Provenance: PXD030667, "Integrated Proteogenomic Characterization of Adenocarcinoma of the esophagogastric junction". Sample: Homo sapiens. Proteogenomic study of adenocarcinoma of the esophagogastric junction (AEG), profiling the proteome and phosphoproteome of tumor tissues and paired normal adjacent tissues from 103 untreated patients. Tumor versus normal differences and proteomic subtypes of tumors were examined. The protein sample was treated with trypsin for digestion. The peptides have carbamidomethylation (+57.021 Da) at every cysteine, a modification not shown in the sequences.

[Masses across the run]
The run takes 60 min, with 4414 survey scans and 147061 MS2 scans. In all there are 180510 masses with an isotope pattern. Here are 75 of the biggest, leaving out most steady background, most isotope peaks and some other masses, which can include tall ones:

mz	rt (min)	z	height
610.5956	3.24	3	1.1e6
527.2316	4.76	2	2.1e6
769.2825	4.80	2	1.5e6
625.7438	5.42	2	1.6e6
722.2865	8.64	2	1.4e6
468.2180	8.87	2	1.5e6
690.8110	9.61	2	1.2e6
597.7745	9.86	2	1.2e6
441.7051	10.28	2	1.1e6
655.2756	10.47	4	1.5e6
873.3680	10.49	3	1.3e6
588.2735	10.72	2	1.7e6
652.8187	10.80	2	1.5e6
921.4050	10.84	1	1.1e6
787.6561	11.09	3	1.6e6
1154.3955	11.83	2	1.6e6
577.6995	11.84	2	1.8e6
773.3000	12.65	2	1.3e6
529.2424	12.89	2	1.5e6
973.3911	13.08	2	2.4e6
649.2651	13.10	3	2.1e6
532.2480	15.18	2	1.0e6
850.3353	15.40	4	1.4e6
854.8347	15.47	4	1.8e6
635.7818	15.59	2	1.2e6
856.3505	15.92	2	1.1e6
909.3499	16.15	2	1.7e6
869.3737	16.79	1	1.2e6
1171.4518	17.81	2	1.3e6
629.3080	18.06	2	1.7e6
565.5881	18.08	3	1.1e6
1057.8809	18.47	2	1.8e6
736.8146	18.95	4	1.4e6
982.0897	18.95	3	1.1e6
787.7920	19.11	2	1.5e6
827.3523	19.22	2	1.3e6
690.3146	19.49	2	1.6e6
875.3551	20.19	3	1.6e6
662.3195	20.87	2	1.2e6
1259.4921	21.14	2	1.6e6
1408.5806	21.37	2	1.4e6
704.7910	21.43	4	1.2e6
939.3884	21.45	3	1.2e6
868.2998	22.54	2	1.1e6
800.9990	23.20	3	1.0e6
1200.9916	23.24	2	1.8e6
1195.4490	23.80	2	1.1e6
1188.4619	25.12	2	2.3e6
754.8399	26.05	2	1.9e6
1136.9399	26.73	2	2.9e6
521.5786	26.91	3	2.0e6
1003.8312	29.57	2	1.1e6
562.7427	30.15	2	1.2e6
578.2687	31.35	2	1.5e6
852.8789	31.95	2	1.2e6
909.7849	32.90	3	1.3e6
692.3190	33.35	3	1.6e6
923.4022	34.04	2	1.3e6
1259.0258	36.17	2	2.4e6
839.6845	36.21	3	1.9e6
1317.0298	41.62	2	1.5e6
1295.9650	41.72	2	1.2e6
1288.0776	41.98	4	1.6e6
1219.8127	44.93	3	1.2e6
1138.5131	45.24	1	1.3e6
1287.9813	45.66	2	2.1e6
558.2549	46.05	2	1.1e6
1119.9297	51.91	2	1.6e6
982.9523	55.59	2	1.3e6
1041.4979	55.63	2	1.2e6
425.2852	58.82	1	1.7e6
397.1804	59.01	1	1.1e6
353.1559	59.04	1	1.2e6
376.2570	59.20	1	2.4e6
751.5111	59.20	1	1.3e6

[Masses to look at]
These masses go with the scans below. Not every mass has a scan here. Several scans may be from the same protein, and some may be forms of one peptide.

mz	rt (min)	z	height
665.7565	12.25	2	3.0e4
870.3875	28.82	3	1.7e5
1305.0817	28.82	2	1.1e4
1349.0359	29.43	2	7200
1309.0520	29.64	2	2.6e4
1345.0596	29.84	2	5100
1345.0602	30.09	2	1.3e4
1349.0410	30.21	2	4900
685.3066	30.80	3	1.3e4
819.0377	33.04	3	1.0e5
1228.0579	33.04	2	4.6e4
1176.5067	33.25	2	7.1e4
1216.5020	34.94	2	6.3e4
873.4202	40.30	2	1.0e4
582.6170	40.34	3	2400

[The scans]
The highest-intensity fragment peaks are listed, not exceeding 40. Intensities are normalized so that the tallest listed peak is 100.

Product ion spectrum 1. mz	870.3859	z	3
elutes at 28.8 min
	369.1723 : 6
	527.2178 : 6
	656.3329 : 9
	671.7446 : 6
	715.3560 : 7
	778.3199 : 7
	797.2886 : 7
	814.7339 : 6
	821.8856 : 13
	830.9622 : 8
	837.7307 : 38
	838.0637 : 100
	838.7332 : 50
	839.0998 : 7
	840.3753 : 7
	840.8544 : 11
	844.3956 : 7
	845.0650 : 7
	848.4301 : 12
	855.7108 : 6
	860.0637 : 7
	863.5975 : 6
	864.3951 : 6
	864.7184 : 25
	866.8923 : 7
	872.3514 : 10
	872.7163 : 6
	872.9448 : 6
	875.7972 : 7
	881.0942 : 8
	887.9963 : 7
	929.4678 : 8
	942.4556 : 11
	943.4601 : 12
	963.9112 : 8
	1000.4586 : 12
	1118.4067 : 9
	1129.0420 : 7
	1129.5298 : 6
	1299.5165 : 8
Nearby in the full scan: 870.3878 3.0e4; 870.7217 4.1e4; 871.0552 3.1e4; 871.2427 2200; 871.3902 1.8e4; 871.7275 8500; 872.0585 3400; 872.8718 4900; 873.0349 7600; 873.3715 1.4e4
Candidate: TRS[+79.9663]WDSSSPVDRPEPEAASPTTR [tentative, 40%]; else T[+79.9663]RSWDSSSPVDRPEPEAASPTTR [doubtful, 10%]; else TRSWDSSS[+79.9663]PVDRPEPEAASPTTR [doubtful, 5%]
From: Zinc finger C3HC-type protein 1 (ZC3HC1, Q86WB0), if the peptide is right
Labelled peaks for the first candidate:
	369.1723 : 6 [unassigned]
	527.2178 : 6 [unassigned]
	656.3329 : 9 [y12++]
	671.7446 : 6 [unassigned]
	715.3560 : 7 [unassigned]
	778.3199 : 7 [unassigned]
	797.2886 : 7 [unassigned]
	814.7339 : 6 [unassigned]
	821.8856 : 13 [unassigned]
	830.9622 : 8 [unassigned]
	837.7307 : 38 [parent-H3PO4+++]
	838.0637 : 100 [parent-H3PO4+++ 13C]
	838.7332 : 50 [unassigned]
	839.0998 : 7 [unassigned]
	840.3753 : 7 [unassigned]
	840.8544 : 11 [b14++]
	844.3956 : 7 [unassigned]
	845.0650 : 7 [unassigned]
	848.4301 : 12 [unassigned]
	855.7108 : 6 [unassigned]
	860.0637 : 7 [unassigned]
	863.5975 : 6 [unassigned]
	864.3951 : 6 [parent-H2O+++]
	864.7184 : 25 [parent-NH3+++]
	866.8923 : 7 [unassigned]
	872.3514 : 10 [unassigned]
	872.7163 : 6 [unassigned]
	872.9448 : 6 [unassigned]
	875.7972 : 7 [unassigned]
	881.0942 : 8 [unassigned]
	887.9963 : 7 [unassigned]
	929.4678 : 8 [y9]
	942.4556 : 11 [y18++]
	943.4601 : 12 [unassigned]
	963.9112 : 8 [unassigned]
	1000.4586 : 12 [unassigned]
	1118.4067 : 9 [unassigned]
	1129.0420 : 7 [unassigned]
	1129.5298 : 6 [unassigned]
	1299.5165 : 8 [unassigned]

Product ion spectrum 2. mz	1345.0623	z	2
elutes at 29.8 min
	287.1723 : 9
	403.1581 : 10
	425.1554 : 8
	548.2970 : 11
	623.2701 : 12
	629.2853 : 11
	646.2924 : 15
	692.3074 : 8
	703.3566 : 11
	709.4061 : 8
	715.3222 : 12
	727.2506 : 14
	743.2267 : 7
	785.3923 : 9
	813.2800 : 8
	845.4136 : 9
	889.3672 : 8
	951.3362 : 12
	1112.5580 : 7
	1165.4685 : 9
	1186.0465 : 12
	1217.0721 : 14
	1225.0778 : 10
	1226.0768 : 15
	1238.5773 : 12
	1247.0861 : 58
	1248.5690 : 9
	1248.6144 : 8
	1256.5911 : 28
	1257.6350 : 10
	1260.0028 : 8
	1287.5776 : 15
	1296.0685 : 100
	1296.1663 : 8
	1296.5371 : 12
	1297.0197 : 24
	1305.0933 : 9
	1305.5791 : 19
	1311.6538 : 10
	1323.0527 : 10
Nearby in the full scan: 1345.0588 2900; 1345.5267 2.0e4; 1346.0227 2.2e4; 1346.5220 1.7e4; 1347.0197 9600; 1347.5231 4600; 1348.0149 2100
Candidate: TRSWDSSS[+79.9663]PVDRPEPEAAS[+79.9663]PTTR [doubtful, 15%]; else TRSWDS[+79.9663]SSPVDRPEPEAAS[+79.9663]PTTR [doubtful, 10%]; else TRSWDSS[+79.9663]SPVDRPEPEAAS[+79.9663]PTTR [doubtful, 5%]
From: Zinc finger C3HC-type protein 1 (ZC3HC1, Q86WB0), if the peptide is right
Labelled peaks for the first candidate:
	287.1723 : 9 [unassigned]
	403.1581 : 10 [unassigned]
	425.1554 : 8 [unassigned]
	548.2970 : 11 [unassigned]
	623.2701 : 12 [unassigned]
	629.2853 : 11 [unassigned]
	646.2924 : 15 [b5]
	692.3074 : 8 [unassigned]
	703.3566 : 11 [unassigned]
	709.4061 : 8 [unassigned]
	715.3222 : 12 [b6-H2O]
	727.2506 : 14 [unassigned]
	743.2267 : 7 [unassigned]
	785.3923 : 9 [unassigned]
	813.2800 : 8 [unassigned]
	845.4136 : 9 [unassigned]
	889.3672 : 8 [b15++]
	951.3362 : 12 [unassigned]
	1112.5580 : 7 [unassigned]
	1165.4685 : 9 [b10-H2O]
	1186.0465 : 12 [unassigned]
	1217.0721 : 14 [unassigned]
	1225.0778 : 10 [unassigned]
	1226.0768 : 15 [unassigned]
	1238.5773 : 12 [unassigned]
	1247.0861 : 58 [unassigned]
	1248.5690 : 9 [unassigned]
	1248.6144 : 8 [unassigned]
	1256.5911 : 28 [unassigned]
	1257.6350 : 10 [unassigned]
	1260.0028 : 8 [unassigned]
	1287.5776 : 15 [unassigned]
	1296.0685 : 100 [parent-H3PO4++]
	1296.1663 : 8 [unassigned]
	1296.5371 : 12 [unassigned]
	1297.0197 : 24 [unassigned]
	1305.0933 : 9 [unassigned]
	1305.5791 : 19 [unassigned]
	1311.6538 : 10 [unassigned]
	1323.0527 : 10 [unassigned]

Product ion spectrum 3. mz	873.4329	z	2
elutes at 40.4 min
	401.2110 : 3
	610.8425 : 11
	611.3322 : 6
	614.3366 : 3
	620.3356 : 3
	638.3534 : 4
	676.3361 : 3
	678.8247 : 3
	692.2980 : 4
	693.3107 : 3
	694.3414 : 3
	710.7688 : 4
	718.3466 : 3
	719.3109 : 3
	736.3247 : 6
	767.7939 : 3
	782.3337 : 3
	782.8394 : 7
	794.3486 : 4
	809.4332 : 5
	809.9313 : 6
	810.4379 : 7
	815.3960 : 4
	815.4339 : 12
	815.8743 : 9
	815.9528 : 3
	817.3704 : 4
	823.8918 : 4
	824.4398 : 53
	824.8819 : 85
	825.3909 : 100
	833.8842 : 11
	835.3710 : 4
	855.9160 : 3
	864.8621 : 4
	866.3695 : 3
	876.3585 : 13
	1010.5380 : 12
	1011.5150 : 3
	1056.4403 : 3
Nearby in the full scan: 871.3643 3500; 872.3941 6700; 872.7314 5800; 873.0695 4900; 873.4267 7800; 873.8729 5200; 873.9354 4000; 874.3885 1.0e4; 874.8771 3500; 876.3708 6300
Candidate: GLTSS[+79.9663]PIPGLEGRPER [tentative, 55%]
From: Zinc finger C3HC-type protein 1 (ZC3HC1, Q86WB0), if the peptide is right
Labelled peaks:
	401.2110 : 3 [y3]
	610.8425 : 11 [y11++]
	611.3322 : 6 [unassigned]
	614.3366 : 3 [y5]
	620.3356 : 3 [unassigned]
	638.3534 : 4 [b7-H3PO4]
	676.3361 : 3 [unassigned]
	678.8247 : 3 [unassigned]
	692.2980 : 4 [unassigned]
	693.3107 : 3 [unassigned]
	694.3414 : 3 [y12++]
	710.7688 : 4 [unassigned]
	718.3466 : 3 [unassigned]
	719.3109 : 3 [unassigned]
	736.3247 : 6 [b7]
	767.7939 : 3 [unassigned]
	782.3337 : 3 [unassigned]
	782.8394 : 7 [unassigned]
	794.3486 : 4 [unassigned]
	809.4332 : 5 [unassigned]
	809.9313 : 6 [unassigned]
	810.4379 : 7 [unassigned]
	815.3960 : 4 [unassigned]
	815.4339 : 12 [unassigned]
	815.8743 : 9 [unassigned]
	815.9528 : 3 [unassigned]
	817.3704 : 4 [unassigned]
	823.8918 : 4 [unassigned]
	824.4398 : 53 [parent-H3PO4++]
	824.8819 : 85 [unassigned]
	825.3909 : 100 [unassigned]
	833.8842 : 11 [unassigned]
	835.3710 : 4 [unassigned]
	855.9160 : 3 [unassigned]
	864.8621 : 4 [unassigned]
	866.3695 : 3 [unassigned]
	876.3585 : 13 [unassigned]
	1010.5380 : 12 [y9]
	1011.5150 : 3 [unassigned]
	1056.4403 : 3 [unassigned]

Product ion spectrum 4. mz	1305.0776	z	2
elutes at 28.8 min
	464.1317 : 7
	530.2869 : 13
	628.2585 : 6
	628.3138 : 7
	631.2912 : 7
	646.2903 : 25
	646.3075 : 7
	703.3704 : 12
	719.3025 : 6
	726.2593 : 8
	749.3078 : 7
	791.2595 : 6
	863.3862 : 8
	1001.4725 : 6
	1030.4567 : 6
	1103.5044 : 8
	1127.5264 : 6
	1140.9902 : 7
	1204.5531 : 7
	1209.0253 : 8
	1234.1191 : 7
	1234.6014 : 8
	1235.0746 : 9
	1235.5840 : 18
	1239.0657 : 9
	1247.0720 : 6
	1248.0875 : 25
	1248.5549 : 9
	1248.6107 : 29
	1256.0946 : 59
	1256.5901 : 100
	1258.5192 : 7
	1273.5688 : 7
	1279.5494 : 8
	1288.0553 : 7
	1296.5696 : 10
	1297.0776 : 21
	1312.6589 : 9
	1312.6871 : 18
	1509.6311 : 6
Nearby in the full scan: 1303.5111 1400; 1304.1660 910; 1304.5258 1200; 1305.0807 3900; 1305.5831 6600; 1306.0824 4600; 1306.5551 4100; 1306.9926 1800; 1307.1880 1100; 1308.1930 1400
Candidate: TRSWDSSSPVDRPEPEAAS[+79.9663]PTTR [doubtful, 25%]; else TRSWDSSS[+79.9663]PVDRPEPEAASPTTR [doubtful, 15%]; else TRSWDS[+79.9663]SSPVDRPEPEAASPTTR [doubtful, 5%]; else TRSWDSS[+79.9663]SPVDRPEPEAASPTTR [doubtful, 5%]
From: Zinc finger C3HC-type protein 1 (ZC3HC1, Q86WB0), if the peptide is right
Labelled peaks for the first candidate:
	464.1317 : 7 [unassigned]
	530.2869 : 13 [unassigned]
	628.2585 : 6 [unassigned]
	628.3138 : 7 [unassigned]
	631.2912 : 7 [unassigned]
	646.2903 : 25 [b5]
	646.3075 : 7 [unassigned]
	703.3704 : 12 [unassigned]
	719.3025 : 6 [unassigned]
	726.2593 : 8 [unassigned]
	749.3078 : 7 [unassigned]
	791.2595 : 6 [unassigned]
	863.3862 : 8 [unassigned]
	1001.4725 : 6 [unassigned]
	1030.4567 : 6 [unassigned]
	1103.5044 : 8 [b10]
	1127.5264 : 6 [y21-H3PO4++]
	1140.9902 : 7 [unassigned]
	1204.5531 : 7 [unassigned]
	1209.0253 : 8 [b22-H2O++]
	1234.1191 : 7 [unassigned]
	1234.6014 : 8 [unassigned]
	1235.0746 : 9 [unassigned]
	1235.5840 : 18 [unassigned]
	1239.0657 : 9 [unassigned]
	1247.0720 : 6 [unassigned]
	1248.0875 : 25 [unassigned]
	1248.5549 : 9 [unassigned]
	1248.6107 : 29 [unassigned]
	1256.0946 : 59 [parent-H3PO4++]
	1256.5901 : 100 [parent-H3PO4++ 13C]
	1258.5192 : 7 [unassigned]
	1273.5688 : 7 [unassigned]
	1279.5494 : 8 [unassigned]
	1288.0553 : 7 [unassigned]
	1296.5696 : 10 [parent-NH3++]
	1297.0776 : 21 [parent-NH3++ 13C]
	1312.6589 : 9 [unassigned]
	1312.6871 : 18 [unassigned]
	1509.6311 : 6 [unassigned]

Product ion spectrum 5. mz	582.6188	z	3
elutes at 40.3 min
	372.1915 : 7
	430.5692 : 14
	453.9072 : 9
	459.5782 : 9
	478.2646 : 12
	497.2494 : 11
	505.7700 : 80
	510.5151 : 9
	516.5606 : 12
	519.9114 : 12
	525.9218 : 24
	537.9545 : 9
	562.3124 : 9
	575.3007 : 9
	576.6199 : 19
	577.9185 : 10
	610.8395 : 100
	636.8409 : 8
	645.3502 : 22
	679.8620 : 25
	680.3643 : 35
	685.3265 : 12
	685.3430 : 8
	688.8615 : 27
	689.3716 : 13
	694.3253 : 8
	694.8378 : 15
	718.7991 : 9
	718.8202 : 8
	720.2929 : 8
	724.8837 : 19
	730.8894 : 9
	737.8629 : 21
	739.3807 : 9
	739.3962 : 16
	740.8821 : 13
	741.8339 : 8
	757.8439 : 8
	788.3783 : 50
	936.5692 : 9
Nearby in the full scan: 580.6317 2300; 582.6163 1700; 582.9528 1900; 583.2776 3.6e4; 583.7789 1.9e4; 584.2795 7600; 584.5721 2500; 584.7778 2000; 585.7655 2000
Candidate: GLTSS[+79.9663]PIPGLEGRPER [fairly confident, 90%]
From: Zinc finger C3HC-type protein 1 (ZC3HC1, Q86WB0)
Labelled peaks:
	372.1915 : 7 [y6++]
	430.5692 : 14 [unassigned]
	453.9072 : 9 [unassigned]
	459.5782 : 9 [unassigned]
	478.2646 : 12 [unassigned]
	497.2494 : 11 [unassigned]
	505.7700 : 80 [y9++]
	510.5151 : 9 [unassigned]
	516.5606 : 12 [unassigned]
	519.9114 : 12 [unassigned]
	525.9218 : 24 [y14+++]
	537.9545 : 9 [unassigned]
	562.3124 : 9 [y10++]
	575.3007 : 9 [unassigned]
	576.6199 : 19 [parent-H2O+++]
	577.9185 : 10 [unassigned]
	610.8395 : 100 [y11++]
	636.8409 : 8 [unassigned]
	645.3502 : 22 [y12-H3PO4++]
	679.8620 : 25 [unassigned]
	680.3643 : 35 [unassigned]
	685.3265 : 12 [unassigned]
	685.3430 : 8 [unassigned]
	688.8615 : 27 [y13-H3PO4++]
	689.3716 : 13 [unassigned]
	694.3253 : 8 [unassigned]
	694.8378 : 15 [unassigned]
	718.7991 : 9 [unassigned]
	718.8202 : 8 [unassigned]
	720.2929 : 8 [unassigned]
	724.8837 : 19 [unassigned]
	730.8894 : 9 [unassigned]
	737.8629 : 21 [unassigned]
	739.3807 : 9 [unassigned]
	739.3962 : 16 [y14-H3PO4++]
	740.8821 : 13 [unassigned]
	741.8339 : 8 [unassigned]
	757.8439 : 8 [unassigned]
	788.3783 : 50 [y14++]
	936.5692 : 9 [unassigned]

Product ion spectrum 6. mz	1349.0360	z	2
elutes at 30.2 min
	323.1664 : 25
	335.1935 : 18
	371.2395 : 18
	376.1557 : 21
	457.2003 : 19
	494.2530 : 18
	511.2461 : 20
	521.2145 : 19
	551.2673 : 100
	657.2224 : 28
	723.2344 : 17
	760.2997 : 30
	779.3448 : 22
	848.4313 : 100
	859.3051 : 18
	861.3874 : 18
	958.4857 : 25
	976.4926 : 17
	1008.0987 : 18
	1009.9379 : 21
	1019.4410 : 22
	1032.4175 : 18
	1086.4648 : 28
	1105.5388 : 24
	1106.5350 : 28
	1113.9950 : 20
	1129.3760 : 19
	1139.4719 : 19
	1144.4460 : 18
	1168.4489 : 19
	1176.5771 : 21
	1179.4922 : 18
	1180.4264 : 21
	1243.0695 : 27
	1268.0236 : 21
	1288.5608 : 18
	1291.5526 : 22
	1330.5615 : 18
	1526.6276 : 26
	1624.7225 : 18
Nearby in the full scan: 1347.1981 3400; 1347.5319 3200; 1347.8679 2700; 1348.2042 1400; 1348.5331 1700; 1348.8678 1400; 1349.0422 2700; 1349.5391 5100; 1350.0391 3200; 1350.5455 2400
Candidate: DTS[+79.9663]ATSQSVNGS[+79.9663]PQAEQPSLESTSK isolated at M+1 [doubtful, 25%]; else DTSATS[+79.9663]QSVNGS[+79.9663]PQAEQPSLESTSK isolated at M+1 [doubtful, 15%]; else DT[+79.9663]SATSQSVNGS[+79.9663]PQAEQPSLESTSK isolated at M+1 [doubtful, 10%]; else DTSATSQS[+79.9663]VNGS[+79.9663]PQAEQPSLESTSK isolated at M+1 [doubtful, 10%]
From: Zinc finger C3HC-type protein 1 (ZC3HC1, Q86WB0), if the peptide is right
Labelled peaks for the first candidate:
	323.1664 : 25 [unassigned]
	335.1935 : 18 [y3]
	371.2395 : 18 [unassigned]
	376.1557 : 21 [unassigned]
	457.2003 : 19 [unassigned]
	494.2530 : 18 [unassigned]
	511.2461 : 20 [unassigned]
	521.2145 : 19 [unassigned]
	551.2673 : 100 [y5]
	657.2224 : 28 [unassigned]
	723.2344 : 17 [unassigned]
	760.2997 : 30 [unassigned]
	779.3448 : 22 [unassigned]
	848.4313 : 100 [y8]
	859.3051 : 18 [unassigned]
	861.3874 : 18 [unassigned]
	958.4857 : 25 [y9-H2O]
	976.4926 : 17 [y9]
	1008.0987 : 18 [unassigned]
	1009.9379 : 21 [unassigned]
	1019.4410 : 22 [unassigned]
	1032.4175 : 18 [unassigned]
	1086.4648 : 28 [unassigned]
	1105.5388 : 24 [y10]
	1106.5350 : 28 [y10 13C]
	1113.9950 : 20 [unassigned]
	1129.3760 : 19 [unassigned]
	1139.4719 : 19 [unassigned]
	1144.4460 : 18 [unassigned]
	1168.4489 : 19 [unassigned]
	1176.5771 : 21 [y11]
	1179.4922 : 18 [unassigned]
	1180.4264 : 21 [unassigned]
	1243.0695 : 27 [unassigned]
	1268.0236 : 21 [unassigned]
	1288.5608 : 18 [unassigned]
	1291.5526 : 22 [unassigned]
	1330.5615 : 18 [unassigned]
	1526.6276 : 26 [unassigned]
	1624.7225 : 18 [unassigned]

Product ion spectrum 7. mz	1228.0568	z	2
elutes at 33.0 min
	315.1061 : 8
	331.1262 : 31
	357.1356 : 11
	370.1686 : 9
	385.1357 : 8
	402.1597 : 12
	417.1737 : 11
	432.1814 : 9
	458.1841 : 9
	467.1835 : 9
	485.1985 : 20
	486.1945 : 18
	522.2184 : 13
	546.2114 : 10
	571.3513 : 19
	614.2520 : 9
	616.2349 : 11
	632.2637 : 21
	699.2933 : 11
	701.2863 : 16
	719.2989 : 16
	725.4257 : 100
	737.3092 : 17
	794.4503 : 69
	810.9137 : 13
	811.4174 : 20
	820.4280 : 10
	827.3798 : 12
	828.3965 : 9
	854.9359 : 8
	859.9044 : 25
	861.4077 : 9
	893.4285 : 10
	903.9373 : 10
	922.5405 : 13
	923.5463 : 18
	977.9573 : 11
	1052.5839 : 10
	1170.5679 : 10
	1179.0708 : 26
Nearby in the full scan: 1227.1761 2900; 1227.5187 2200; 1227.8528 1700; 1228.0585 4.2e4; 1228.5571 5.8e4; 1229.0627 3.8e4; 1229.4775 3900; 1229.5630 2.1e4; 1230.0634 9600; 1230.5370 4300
Candidate: SQDATFSPGSEQAEKS[+79.9663]PGPIVSR [fairly confident, 90%]
From: Zinc finger C3HC-type protein 1 (ZC3HC1, Q86WB0)
Labelled peaks:
	315.1061 : 8 [unassigned]
	331.1262 : 31 [b3]
	357.1356 : 11 [unassigned]
	370.1686 : 9 [unassigned]
	385.1357 : 8 [b4-NH3]
	402.1597 : 12 [b4]
	417.1737 : 11 [unassigned]
	432.1814 : 9 [unassigned]
	458.1841 : 9 [int EQAE]
	467.1835 : 9 [unassigned]
	485.1985 : 20 [b5-H2O]
	486.1945 : 18 [unassigned]
	522.2184 : 13 [unassigned]
	546.2114 : 10 [unassigned]
	571.3513 : 19 [y5]
	614.2520 : 9 [unassigned]
	616.2349 : 11 [unassigned]
	632.2637 : 21 [b6-H2O]
	699.2933 : 11 [unassigned]
	701.2863 : 16 [unassigned]
	719.2989 : 16 [b7-H2O]
	725.4257 : 100 [y7]
	737.3092 : 17 [b7]
	794.4503 : 69 [y8-H3PO4]
	810.9137 : 13 [y16-H3PO4++]
	811.4174 : 20 [y16-H3PO4++ 13C]
	820.4280 : 10 [unassigned]
	827.3798 : 12 [unassigned]
	828.3965 : 9 [unassigned]
	854.9359 : 8 [unassigned]
	859.9044 : 25 [y16++]
	861.4077 : 9 [unassigned]
	893.4285 : 10 [unassigned]
	903.9373 : 10 [unassigned]
	922.5405 : 13 [y9-H3PO4]
	923.5463 : 18 [unassigned]
	977.9573 : 11 [unassigned]
	1052.5839 : 10 [unassigned]
	1170.5679 : 10 [unassigned]
	1179.0708 : 26 [parent-H3PO4++]

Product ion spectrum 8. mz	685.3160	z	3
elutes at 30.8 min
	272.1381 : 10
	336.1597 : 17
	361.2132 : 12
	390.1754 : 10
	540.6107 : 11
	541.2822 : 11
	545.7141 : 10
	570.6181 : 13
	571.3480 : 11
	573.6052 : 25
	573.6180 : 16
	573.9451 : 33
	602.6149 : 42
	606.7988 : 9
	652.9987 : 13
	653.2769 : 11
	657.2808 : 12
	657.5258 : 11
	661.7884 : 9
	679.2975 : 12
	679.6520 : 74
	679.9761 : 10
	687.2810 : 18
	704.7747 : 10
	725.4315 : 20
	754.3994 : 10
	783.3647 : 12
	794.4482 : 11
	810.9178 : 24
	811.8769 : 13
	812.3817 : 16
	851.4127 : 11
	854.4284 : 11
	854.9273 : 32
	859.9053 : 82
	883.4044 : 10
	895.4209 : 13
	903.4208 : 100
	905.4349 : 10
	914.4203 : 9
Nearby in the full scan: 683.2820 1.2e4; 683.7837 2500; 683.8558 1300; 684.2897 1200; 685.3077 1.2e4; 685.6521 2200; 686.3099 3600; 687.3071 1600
Compared with scan 7, the neutral mass is about 401.17 Da lighter. The peaks in common include scan 7's y5, y7 and y16++.
Candidate: TFSPGSEQAEKS[+79.9663]PGPIVSR [fairly confident, 85%]
From: Zinc finger C3HC-type protein 1 (ZC3HC1, Q86WB0)
Labelled peaks:
	272.1381 : 10 [unassigned]
	336.1597 : 17 [b3]
	361.2132 : 12 [y3]
	390.1754 : 10 [unassigned]
	540.6107 : 11 [unassigned]
	541.2822 : 11 [unassigned]
	545.7141 : 10 [unassigned]
	570.6181 : 13 [unassigned]
	571.3480 : 11 [y5]
	573.6052 : 25 [y16+++]
	573.6180 : 16 [unassigned]
	573.9451 : 33 [y16+++ 13C]
	602.6149 : 42 [y17+++]
	606.7988 : 9 [unassigned]
	652.9987 : 13 [unassigned]
	653.2769 : 11 [unassigned]
	657.2808 : 12 [unassigned]
	657.5258 : 11 [unassigned]
	661.7884 : 9 [unassigned]
	679.2975 : 12 [unassigned]
	679.6520 : 74 [parent-NH3+++]
	679.9761 : 10 [unassigned]
	687.2810 : 18 [unassigned]
	704.7747 : 10 [unassigned]
	725.4315 : 20 [y7]
	754.3994 : 10 [unassigned]
	783.3647 : 12 [unassigned]
	794.4482 : 11 [y8-H3PO4]
	810.9178 : 24 [y16-H3PO4++]
	811.8769 : 13 [unassigned]
	812.3817 : 16 [unassigned]
	851.4127 : 11 [y16-NH3++]
	854.4284 : 11 [y17-H3PO4++]
	854.9273 : 32 [unassigned]
	859.9053 : 82 [y16++]
	883.4044 : 10 [unassigned]
	895.4209 : 13 [unassigned]
	903.4208 : 100 [y17++]
	905.4349 : 10 [unassigned]
	914.4203 : 9 [unassigned]

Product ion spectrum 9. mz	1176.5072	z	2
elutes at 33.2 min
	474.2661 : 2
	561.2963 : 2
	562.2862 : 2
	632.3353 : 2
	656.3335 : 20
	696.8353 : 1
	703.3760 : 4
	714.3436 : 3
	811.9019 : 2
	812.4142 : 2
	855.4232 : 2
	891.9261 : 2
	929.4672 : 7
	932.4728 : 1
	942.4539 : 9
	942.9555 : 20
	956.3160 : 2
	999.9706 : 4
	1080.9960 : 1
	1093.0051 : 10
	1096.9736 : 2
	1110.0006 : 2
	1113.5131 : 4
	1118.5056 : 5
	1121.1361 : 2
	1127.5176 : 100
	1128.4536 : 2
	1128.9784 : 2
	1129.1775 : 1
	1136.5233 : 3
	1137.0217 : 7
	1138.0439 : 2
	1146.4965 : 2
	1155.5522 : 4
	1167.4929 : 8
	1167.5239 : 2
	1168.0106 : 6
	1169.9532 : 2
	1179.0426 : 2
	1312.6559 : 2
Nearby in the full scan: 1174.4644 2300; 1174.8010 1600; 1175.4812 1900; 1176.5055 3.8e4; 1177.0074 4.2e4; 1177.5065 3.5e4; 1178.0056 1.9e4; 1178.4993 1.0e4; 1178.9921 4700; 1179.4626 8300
Candidate: S[+79.9663]WDSSSPVDRPEPEAASPTTR [confident, 99%]
From: Zinc finger C3HC-type protein 1 (ZC3HC1, Q86WB0)
Labelled peaks:
	474.2661 : 2 [y4]
	561.2963 : 2 [y5]
	562.2862 : 2 [unassigned]
	632.3353 : 2 [y6]
	656.3335 : 20 [y12++]
	696.8353 : 1 [unassigned]
	703.3760 : 4 [y7]
	714.3436 : 3 [unassigned]
	811.9019 : 2 [y15++]
	812.4142 : 2 [unassigned]
	855.4232 : 2 [y16++]
	891.9261 : 2 [unassigned]
	929.4672 : 7 [y9]
	932.4728 : 1 [unassigned]
	942.4539 : 9 [y18++]
	942.9555 : 20 [y18++ 13C]
	956.3160 : 2 [unassigned]
	999.9706 : 4 [y19++]
	1080.9960 : 1 [unassigned]
	1093.0051 : 10 [y20++]
	1096.9736 : 2 [unassigned]
	1110.0006 : 2 [unassigned]
	1113.5131 : 4 [unassigned]
	1118.5056 : 5 [unassigned]
	1121.1361 : 2 [unassigned]
	1127.5176 : 100 [parent-H3PO4++]
	1128.4536 : 2 [unassigned]
	1128.9784 : 2 [unassigned]
	1129.1775 : 1 [unassigned]
	1136.5233 : 3 [unassigned]
	1137.0217 : 7 [unassigned]
	1138.0439 : 2 [unassigned]
	1146.4965 : 2 [unassigned]
	1155.5522 : 4 [y11]
	1167.4929 : 8 [parent-H2O++]
	1167.5239 : 2 [unassigned]
	1168.0106 : 6 [unassigned]
	1169.9532 : 2 [unassigned]
	1179.0426 : 2 [unassigned]
	1312.6559 : 2 [unassigned]

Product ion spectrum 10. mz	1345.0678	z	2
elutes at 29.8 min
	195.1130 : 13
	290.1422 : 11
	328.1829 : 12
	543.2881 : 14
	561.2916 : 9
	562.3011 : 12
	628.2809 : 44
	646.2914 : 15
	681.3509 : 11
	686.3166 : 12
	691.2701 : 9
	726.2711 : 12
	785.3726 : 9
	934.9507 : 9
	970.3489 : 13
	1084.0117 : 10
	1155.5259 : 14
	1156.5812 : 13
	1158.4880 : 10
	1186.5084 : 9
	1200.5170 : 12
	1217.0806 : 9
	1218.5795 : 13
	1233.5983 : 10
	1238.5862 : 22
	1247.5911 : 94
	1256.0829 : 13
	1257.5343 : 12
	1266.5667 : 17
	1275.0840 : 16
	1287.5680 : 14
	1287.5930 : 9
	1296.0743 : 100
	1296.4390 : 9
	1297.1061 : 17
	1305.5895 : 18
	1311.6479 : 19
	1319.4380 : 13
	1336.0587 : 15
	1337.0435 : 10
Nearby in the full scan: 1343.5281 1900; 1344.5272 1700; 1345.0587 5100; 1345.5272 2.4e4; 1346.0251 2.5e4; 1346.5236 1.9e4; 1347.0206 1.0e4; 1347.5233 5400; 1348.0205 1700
Candidate: TRS[+79.9663]WDSSSPVDRPEPEAAS[+79.9663]PTTR [doubtful, 15%]; else TRS[+79.9663]WDSSSPVDRPEPEAASPT[+79.9663]TR [doubtful, 5%]; else T[+79.9663]RSWDSSSPVDRPEPEAAS[+79.9663]PTTR [doubtful, 5%]; else TRS[+79.9663]WDSSSPVDRPEPEAASPTT[+79.9663]R [doubtful, 5%]
From: Zinc finger C3HC-type protein 1 (ZC3HC1, Q86WB0), if the peptide is right
Labelled peaks for the first candidate:
	195.1130 : 13 [unassigned]
	290.1422 : 11 [unassigned]
	328.1829 : 12 [unassigned]
	543.2881 : 14 [y5-H3PO4]
	561.2916 : 9 [unassigned]
	562.3011 : 12 [unassigned]
	628.2809 : 44 [b5-H3PO4]
	646.2914 : 15 [unassigned]
	681.3509 : 11 [unassigned]
	686.3166 : 12 [unassigned]
	691.2701 : 9 [unassigned]
	726.2711 : 12 [b5]
	785.3726 : 9 [unassigned]
	934.9507 : 9 [unassigned]
	970.3489 : 13 [b8-NH3]
	1084.0117 : 10 [y20-H3PO4++]
	1155.5259 : 14 [unassigned]
	1156.5812 : 13 [unassigned]
	1158.4880 : 10 [b21-H3PO4++]
	1186.5084 : 9 [unassigned]
	1200.5170 : 12 [b11-H3PO4]
	1217.0806 : 9 [unassigned]
	1218.5795 : 13 [unassigned]
	1233.5983 : 10 [unassigned]
	1238.5862 : 22 [unassigned]
	1247.5911 : 94 [unassigned]
	1256.0829 : 13 [unassigned]
	1257.5343 : 12 [unassigned]
	1266.5667 : 17 [unassigned]
	1275.0840 : 16 [unassigned]
	1287.5680 : 14 [unassigned]
	1287.5930 : 9 [unassigned]
	1296.0743 : 100 [parent-H3PO4++]
	1296.4390 : 9 [unassigned]
	1297.1061 : 17 [unassigned]
	1305.5895 : 18 [unassigned]
	1311.6479 : 19 [unassigned]
	1319.4380 : 13 [unassigned]
	1336.0587 : 15 [parent-H2O++]
	1337.0435 : 10 [unassigned]

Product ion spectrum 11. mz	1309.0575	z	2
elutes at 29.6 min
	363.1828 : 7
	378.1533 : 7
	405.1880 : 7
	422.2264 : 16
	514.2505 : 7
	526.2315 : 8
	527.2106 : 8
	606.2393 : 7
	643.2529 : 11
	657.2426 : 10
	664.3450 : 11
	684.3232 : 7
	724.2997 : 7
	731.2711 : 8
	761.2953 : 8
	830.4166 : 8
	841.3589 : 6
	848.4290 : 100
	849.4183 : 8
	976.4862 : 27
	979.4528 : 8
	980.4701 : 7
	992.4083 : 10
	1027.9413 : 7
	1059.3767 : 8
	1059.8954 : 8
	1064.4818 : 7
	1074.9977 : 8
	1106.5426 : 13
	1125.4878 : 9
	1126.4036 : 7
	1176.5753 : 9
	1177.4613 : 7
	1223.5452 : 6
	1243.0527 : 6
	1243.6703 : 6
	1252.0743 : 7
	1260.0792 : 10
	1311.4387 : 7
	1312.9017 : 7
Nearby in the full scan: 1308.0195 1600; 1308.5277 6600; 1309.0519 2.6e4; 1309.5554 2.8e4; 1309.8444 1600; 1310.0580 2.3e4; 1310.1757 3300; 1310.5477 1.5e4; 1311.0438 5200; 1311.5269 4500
Candidate: DTSATSQSVNGS[+79.9663]PQAEQPSLESTSK isolated at M+1 [tentative, 45%]
From: Zinc finger C3HC-type protein 1 (ZC3HC1, Q86WB0), if the peptide is right
Labelled peaks:
	363.1828 : 7 [unassigned]
	378.1533 : 7 [unassigned]
	405.1880 : 7 [unassigned]
	422.2264 : 16 [unassigned]
	514.2505 : 7 [int PSLES]
	526.2315 : 8 [unassigned]
	527.2106 : 8 [unassigned]
	606.2393 : 7 [unassigned]
	643.2529 : 11 [unassigned]
	657.2426 : 10 [unassigned]
	664.3450 : 11 [y6]
	684.3232 : 7 [unassigned]
	724.2997 : 7 [unassigned]
	731.2711 : 8 [unassigned]
	761.2953 : 8 [b8-NH3]
	830.4166 : 8 [y8-H2O]
	841.3589 : 6 [unassigned]
	848.4290 : 100 [y8]
	849.4183 : 8 [unassigned]
	976.4862 : 27 [y9]
	979.4528 : 8 [unassigned]
	980.4701 : 7 [unassigned]
	992.4083 : 10 [unassigned]
	1027.9413 : 7 [unassigned]
	1059.3767 : 8 [unassigned]
	1059.8954 : 8 [unassigned]
	1064.4818 : 7 [unassigned]
	1074.9977 : 8 [unassigned]
	1106.5426 : 13 [unassigned]
	1125.4878 : 9 [unassigned]
	1126.4036 : 7 [unassigned]
	1176.5753 : 9 [y11]
	1177.4613 : 7 [unassigned]
	1223.5452 : 6 [unassigned]
	1243.0527 : 6 [unassigned]
	1243.6703 : 6 [unassigned]
	1252.0743 : 7 [unassigned]
	1260.0792 : 10 [unassigned]
	1311.4387 : 7 [unassigned]
	1312.9017 : 7 [unassigned]

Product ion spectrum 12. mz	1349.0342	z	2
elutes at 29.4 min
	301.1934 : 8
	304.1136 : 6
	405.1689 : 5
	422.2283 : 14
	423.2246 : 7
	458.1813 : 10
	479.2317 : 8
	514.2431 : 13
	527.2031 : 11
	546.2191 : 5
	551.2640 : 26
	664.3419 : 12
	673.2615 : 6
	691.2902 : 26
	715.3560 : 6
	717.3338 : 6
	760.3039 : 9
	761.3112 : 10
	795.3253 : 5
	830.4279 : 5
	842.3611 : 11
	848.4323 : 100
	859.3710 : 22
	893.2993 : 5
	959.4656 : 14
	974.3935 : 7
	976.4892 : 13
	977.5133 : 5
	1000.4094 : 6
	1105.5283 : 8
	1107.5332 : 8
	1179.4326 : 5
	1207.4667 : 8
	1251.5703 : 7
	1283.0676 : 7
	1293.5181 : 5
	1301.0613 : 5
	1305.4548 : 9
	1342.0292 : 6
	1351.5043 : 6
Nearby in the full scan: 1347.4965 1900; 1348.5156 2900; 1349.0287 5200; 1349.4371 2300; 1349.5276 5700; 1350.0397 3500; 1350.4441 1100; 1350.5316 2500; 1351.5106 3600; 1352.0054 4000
Candidate: DTSATSQS[+79.9663]VN[+0.9840]GS[+79.9663]PQAEQPSLESTSK [fairly confident, 85%]
From: Zinc finger C3HC-type protein 1 (ZC3HC1, Q86WB0)
Labelled peaks:
	301.1934 : 8 [unassigned]
	304.1136 : 6 [b3]
	405.1689 : 5 [unassigned]
	422.2283 : 14 [y4]
	423.2246 : 7 [unassigned]
	458.1813 : 10 [b5-H2O]
	479.2317 : 8 [unassigned]
	514.2431 : 13 [unassigned]
	527.2031 : 11 [unassigned]
	546.2191 : 5 [unassigned]
	551.2640 : 26 [y5]
	664.3419 : 12 [y6]
	673.2615 : 6 [unassigned]
	691.2902 : 26 [b7]
	715.3560 : 6 [unassigned]
	717.3338 : 6 [unassigned]
	760.3039 : 9 [b8-H3PO4]
	761.3112 : 10 [unassigned]
	795.3253 : 5 [unassigned]
	830.4279 : 5 [y8-H2O]
	842.3611 : 11 [unassigned]
	848.4323 : 100 [y8]
	859.3710 : 22 [b9-H3PO4]
	893.2993 : 5 [unassigned]
	959.4656 : 14 [y9-NH3]
	974.3935 : 7 [b10-H3PO4]
	976.4892 : 13 [y9]
	977.5133 : 5 [unassigned]
	1000.4094 : 6 [unassigned]
	1105.5283 : 8 [y10]
	1107.5332 : 8 [unassigned]
	1179.4326 : 5 [unassigned]
	1207.4667 : 8 [unassigned]
	1251.5703 : 7 [unassigned]
	1283.0676 : 7 [unassigned]
	1293.5181 : 5 [unassigned]
	1301.0613 : 5 [unassigned]
	1305.4548 : 9 [unassigned]
	1342.0292 : 6 [unassigned]
	1351.5043 : 6 [unassigned]

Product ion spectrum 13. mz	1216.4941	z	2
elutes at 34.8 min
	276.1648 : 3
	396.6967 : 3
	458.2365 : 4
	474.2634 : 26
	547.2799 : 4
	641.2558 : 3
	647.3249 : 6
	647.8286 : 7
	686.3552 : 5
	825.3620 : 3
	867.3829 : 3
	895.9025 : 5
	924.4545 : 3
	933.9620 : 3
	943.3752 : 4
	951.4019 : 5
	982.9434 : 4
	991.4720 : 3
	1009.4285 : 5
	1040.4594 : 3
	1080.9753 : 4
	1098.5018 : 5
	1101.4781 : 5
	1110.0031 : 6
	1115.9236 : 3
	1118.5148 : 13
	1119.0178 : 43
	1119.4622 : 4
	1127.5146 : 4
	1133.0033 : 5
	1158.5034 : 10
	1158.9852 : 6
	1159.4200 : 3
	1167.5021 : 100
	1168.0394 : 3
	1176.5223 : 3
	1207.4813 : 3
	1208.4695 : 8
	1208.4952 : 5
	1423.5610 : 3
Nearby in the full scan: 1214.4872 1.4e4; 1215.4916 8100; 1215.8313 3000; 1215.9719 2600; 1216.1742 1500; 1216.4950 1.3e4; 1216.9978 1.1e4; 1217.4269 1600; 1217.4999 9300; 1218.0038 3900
Against scan 9, the neutral mass is about 79.97 Da heavier. The peaks in common include scan 9's y4. Shifted by that mass, divided by the ion's charge: that scan's y5 to 641.2558, y9 to 1009.4285, y20++ to 1133.0033.
Candidate: S[+79.9663]WDSSSPVDRPEPEAAS[+79.9663]PTTR [leaning, 65%]; else SWDS[+79.9663]SSPVDRPEPEAAS[+79.9663]PTTR [doubtful, 10%]; else SWDSSS[+79.9663]PVDRPEPEAAS[+79.9663]PTTR [doubtful, 10%]; else SWDSS[+79.9663]SPVDRPEPEAAS[+79.9663]PTTR [doubtful, 5%]
From: Zinc finger C3HC-type protein 1 (ZC3HC1, Q86WB0)
Labelled peaks for the first candidate:
	276.1648 : 3 [y2]
	396.6967 : 3 [unassigned]
	458.2365 : 4 [unassigned]
	474.2634 : 26 [y4]
	547.2799 : 4 [unassigned]
	641.2558 : 3 [y5]
	647.3249 : 6 [y12-H3PO4++]
	647.8286 : 7 [y12-H3PO4++ 13C]
	686.3552 : 5 [unassigned]
	825.3620 : 3 [unassigned]
	867.3829 : 3 [unassigned]
	895.9025 : 5 [unassigned]
	924.4545 : 3 [unassigned]
	933.9620 : 3 [unassigned]
	943.3752 : 4 [b9-H3PO4]
	951.4019 : 5 [unassigned]
	982.9434 : 4 [unassigned]
	991.4720 : 3 [unassigned]
	1009.4285 : 5 [y9]
	1040.4594 : 3 [unassigned]
	1080.9753 : 4 [unassigned]
	1098.5018 : 5 [unassigned]
	1101.4781 : 5 [unassigned]
	1110.0031 : 6 [unassigned]
	1115.9236 : 3 [unassigned]
	1118.5148 : 13 [unassigned]
	1119.0178 : 43 [unassigned]
	1119.4622 : 4 [unassigned]
	1127.5146 : 4 [unassigned]
	1133.0033 : 5 [y20++]
	1158.5034 : 10 [unassigned]
	1158.9852 : 6 [unassigned]
	1159.4200 : 3 [unassigned]
	1167.5021 : 100 [parent-H3PO4++]
	1168.0394 : 3 [unassigned]
	1176.5223 : 3 [unassigned]
	1207.4813 : 3 [parent-H2O++]
	1208.4695 : 8 [unassigned]
	1208.4952 : 5 [unassigned]
	1423.5610 : 3 [b12]

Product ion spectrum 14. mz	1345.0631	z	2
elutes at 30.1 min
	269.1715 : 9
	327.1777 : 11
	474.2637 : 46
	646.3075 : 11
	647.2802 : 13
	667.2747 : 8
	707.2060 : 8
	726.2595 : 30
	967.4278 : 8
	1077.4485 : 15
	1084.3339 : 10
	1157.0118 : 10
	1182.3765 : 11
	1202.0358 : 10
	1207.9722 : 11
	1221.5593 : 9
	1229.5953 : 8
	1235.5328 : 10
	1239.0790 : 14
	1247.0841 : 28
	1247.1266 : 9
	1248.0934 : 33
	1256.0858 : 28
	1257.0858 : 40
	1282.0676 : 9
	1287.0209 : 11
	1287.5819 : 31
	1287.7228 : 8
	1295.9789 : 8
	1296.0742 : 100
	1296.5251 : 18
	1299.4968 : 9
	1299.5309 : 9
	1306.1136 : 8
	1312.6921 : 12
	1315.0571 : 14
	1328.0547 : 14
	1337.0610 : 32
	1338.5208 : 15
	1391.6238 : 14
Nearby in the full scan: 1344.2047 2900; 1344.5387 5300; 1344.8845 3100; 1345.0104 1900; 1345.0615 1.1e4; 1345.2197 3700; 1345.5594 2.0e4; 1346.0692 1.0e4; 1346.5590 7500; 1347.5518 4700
Candidate: TRS[+79.9663]WDSSSPVDRPEPEAAS[+79.9663]PTTR [tentative, 40%]; else T[+79.9663]RSWDSSSPVDRPEPEAAS[+79.9663]PTTR [doubtful, 15%]
From: Zinc finger C3HC-type protein 1 (ZC3HC1, Q86WB0), if the peptide is right
Labelled peaks for the first candidate:
	269.1715 : 9 [unassigned]
	327.1777 : 11 [b3-H3PO4]
	474.2637 : 46 [y4]
	646.3075 : 11 [unassigned]
	647.2802 : 13 [unassigned]
	667.2747 : 8 [unassigned]
	707.2060 : 8 [unassigned]
	726.2595 : 30 [b5]
	967.4278 : 8 [unassigned]
	1077.4485 : 15 [unassigned]
	1084.3339 : 10 [unassigned]
	1157.0118 : 10 [unassigned]
	1182.3765 : 11 [unassigned]
	1202.0358 : 10 [unassigned]
	1207.9722 : 11 [y21-NH3++]
	1221.5593 : 9 [unassigned]
	1229.5953 : 8 [unassigned]
	1235.5328 : 10 [y11]
	1239.0790 : 14 [unassigned]
	1247.0841 : 28 [unassigned]
	1247.1266 : 9 [unassigned]
	1248.0934 : 33 [unassigned]
	1256.0858 : 28 [unassigned]
	1257.0858 : 40 [unassigned]
	1282.0676 : 9 [unassigned]
	1287.0209 : 11 [unassigned]
	1287.5819 : 31 [unassigned]
	1287.7228 : 8 [unassigned]
	1295.9789 : 8 [unassigned]
	1296.0742 : 100 [parent-H3PO4++]
	1296.5251 : 18 [unassigned]
	1299.4968 : 9 [unassigned]
	1299.5309 : 9 [unassigned]
	1306.1136 : 8 [unassigned]
	1312.6921 : 12 [unassigned]
	1315.0571 : 14 [unassigned]
	1328.0547 : 14 [unassigned]
	1337.0610 : 32 [unassigned]
	1338.5208 : 15 [unassigned]
	1391.6238 : 14 [y12]

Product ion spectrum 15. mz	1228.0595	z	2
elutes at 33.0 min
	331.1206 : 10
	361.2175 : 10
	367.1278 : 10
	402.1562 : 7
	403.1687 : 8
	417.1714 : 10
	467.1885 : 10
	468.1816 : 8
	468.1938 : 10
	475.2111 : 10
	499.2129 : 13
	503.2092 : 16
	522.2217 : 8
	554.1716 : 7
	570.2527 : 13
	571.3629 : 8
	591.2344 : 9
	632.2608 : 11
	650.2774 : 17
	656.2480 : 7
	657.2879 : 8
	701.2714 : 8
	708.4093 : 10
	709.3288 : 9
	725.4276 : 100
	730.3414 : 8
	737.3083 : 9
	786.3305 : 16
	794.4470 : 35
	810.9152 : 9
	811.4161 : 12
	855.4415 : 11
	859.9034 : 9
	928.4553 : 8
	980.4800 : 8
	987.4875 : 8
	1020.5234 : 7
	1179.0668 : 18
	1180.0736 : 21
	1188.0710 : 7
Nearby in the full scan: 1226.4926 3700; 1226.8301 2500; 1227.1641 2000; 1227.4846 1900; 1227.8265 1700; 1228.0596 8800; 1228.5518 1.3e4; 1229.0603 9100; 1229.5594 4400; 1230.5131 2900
Same precursor as scan 7 and at about the same time. Recurring here: scan 7's b3, b4, b7, y5, y7 and y16++.
Candidate: SQDATFSPGSEQAEKS[+79.9663]PGPIVSR [fairly confident, 90%]
From: Zinc finger C3HC-type protein 1 (ZC3HC1, Q86WB0)
Labelled peaks:
	331.1206 : 10 [b3]
	361.2175 : 10 [y3]
	367.1278 : 10 [unassigned]
	402.1562 : 7 [b4]
	403.1687 : 8 [unassigned]
	417.1714 : 10 [unassigned]
	467.1885 : 10 [unassigned]
	468.1816 : 8 [unassigned]
	468.1938 : 10 [unassigned]
	475.2111 : 10 [a5]
	499.2129 : 13 [int PGSEQ]
	503.2092 : 16 [b5]
	522.2217 : 8 [unassigned]
	554.1716 : 7 [unassigned]
	570.2527 : 13 [int PGSEQA]
	571.3629 : 8 [y5]
	591.2344 : 9 [unassigned]
	632.2608 : 11 [b6-H2O]
	650.2774 : 17 [b6]
	656.2480 : 7 [unassigned]
	657.2879 : 8 [unassigned]
	701.2714 : 8 [unassigned]
	708.4093 : 10 [y7-NH3]
	709.3288 : 9 [unassigned]
	725.4276 : 100 [y7]
	730.3414 : 8 [y13-H2O++]
	737.3083 : 9 [b7]
	786.3305 : 16 [unassigned]
	794.4470 : 35 [y8-H3PO4]
	810.9152 : 9 [y16-H3PO4++]
	811.4161 : 12 [y16-H3PO4++ 13C]
	855.4415 : 11 [unassigned]
	859.9034 : 9 [y16++]
	928.4553 : 8 [unassigned]
	980.4800 : 8 [unassigned]
	987.4875 : 8 [unassigned]
	1020.5234 : 7 [y9]
	1179.0668 : 18 [parent-H3PO4++]
	1180.0736 : 21 [unassigned]
	1188.0710 : 7 [unassigned]

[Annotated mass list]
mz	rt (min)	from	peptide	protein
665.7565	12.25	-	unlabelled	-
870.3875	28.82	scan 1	TRS[+79.9663]WDSSSPVDRPEPEAASPTTR (only a guess)	ZC3HC1, if the peptide is right
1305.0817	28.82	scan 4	TRSWDSSSPVDRPEPEAAS[+79.9663]PTTR (only a guess)	ZC3HC1, if the peptide is right
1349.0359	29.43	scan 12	DTSATSQS[+79.9663]VN[+0.9840]GS[+79.9663]PQAEQPSLESTSK	ZC3HC1
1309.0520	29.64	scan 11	DTSATSQSVNGS[+79.9663]PQAEQPSLESTSK isolated at M+1 (only a guess)	ZC3HC1, if the peptide is right
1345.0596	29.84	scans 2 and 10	TRS[+79.9663]WDSSSPVDRPEPEAAS[+79.9663]PTTR (only a guess)	ZC3HC1, if the peptide is right
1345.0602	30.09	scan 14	TRS[+79.9663]WDSSSPVDRPEPEAAS[+79.9663]PTTR (only a guess)	ZC3HC1, if the peptide is right
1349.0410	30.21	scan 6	DTS[+79.9663]ATSQSVNGS[+79.9663]PQAEQPSLESTSK isolated at M+1 (only a guess)	ZC3HC1, if the peptide is right
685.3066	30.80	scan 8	TFSPGSEQAEKS[+79.9663]PGPIVSR	ZC3HC1
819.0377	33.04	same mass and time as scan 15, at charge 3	SQDATFSPGSEQAEKS[+79.9663]PGPIVSR	ZC3HC1
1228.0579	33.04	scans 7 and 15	SQDATFSPGSEQAEKS[+79.9663]PGPIVSR	ZC3HC1
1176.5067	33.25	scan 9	S[+79.9663]WDSSSPVDRPEPEAASPTTR	ZC3HC1
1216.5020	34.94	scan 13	S[+79.9663]WDSSSPVDRPEPEAAS[+79.9663]PTTR (site uncertain)	ZC3HC1
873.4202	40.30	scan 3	GLTSS[+79.9663]PIPGLEGRPER (uncertain)	ZC3HC1, if the peptide is right
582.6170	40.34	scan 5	GLTSS[+79.9663]PIPGLEGRPER	ZC3HC1

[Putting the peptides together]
- Scans 5, 7, 8, 9, 12, 13 and 15: 5 peptides of Zinc finger C3HC-type protein 1 (ZC3HC1, Q86WB0). These scans cover residues 51-75, 299-314, 329-351 and 354-374 of its 502 residues. Scans 1, 2, 3, 4, 6, 10, 11 and 14 may belong here too.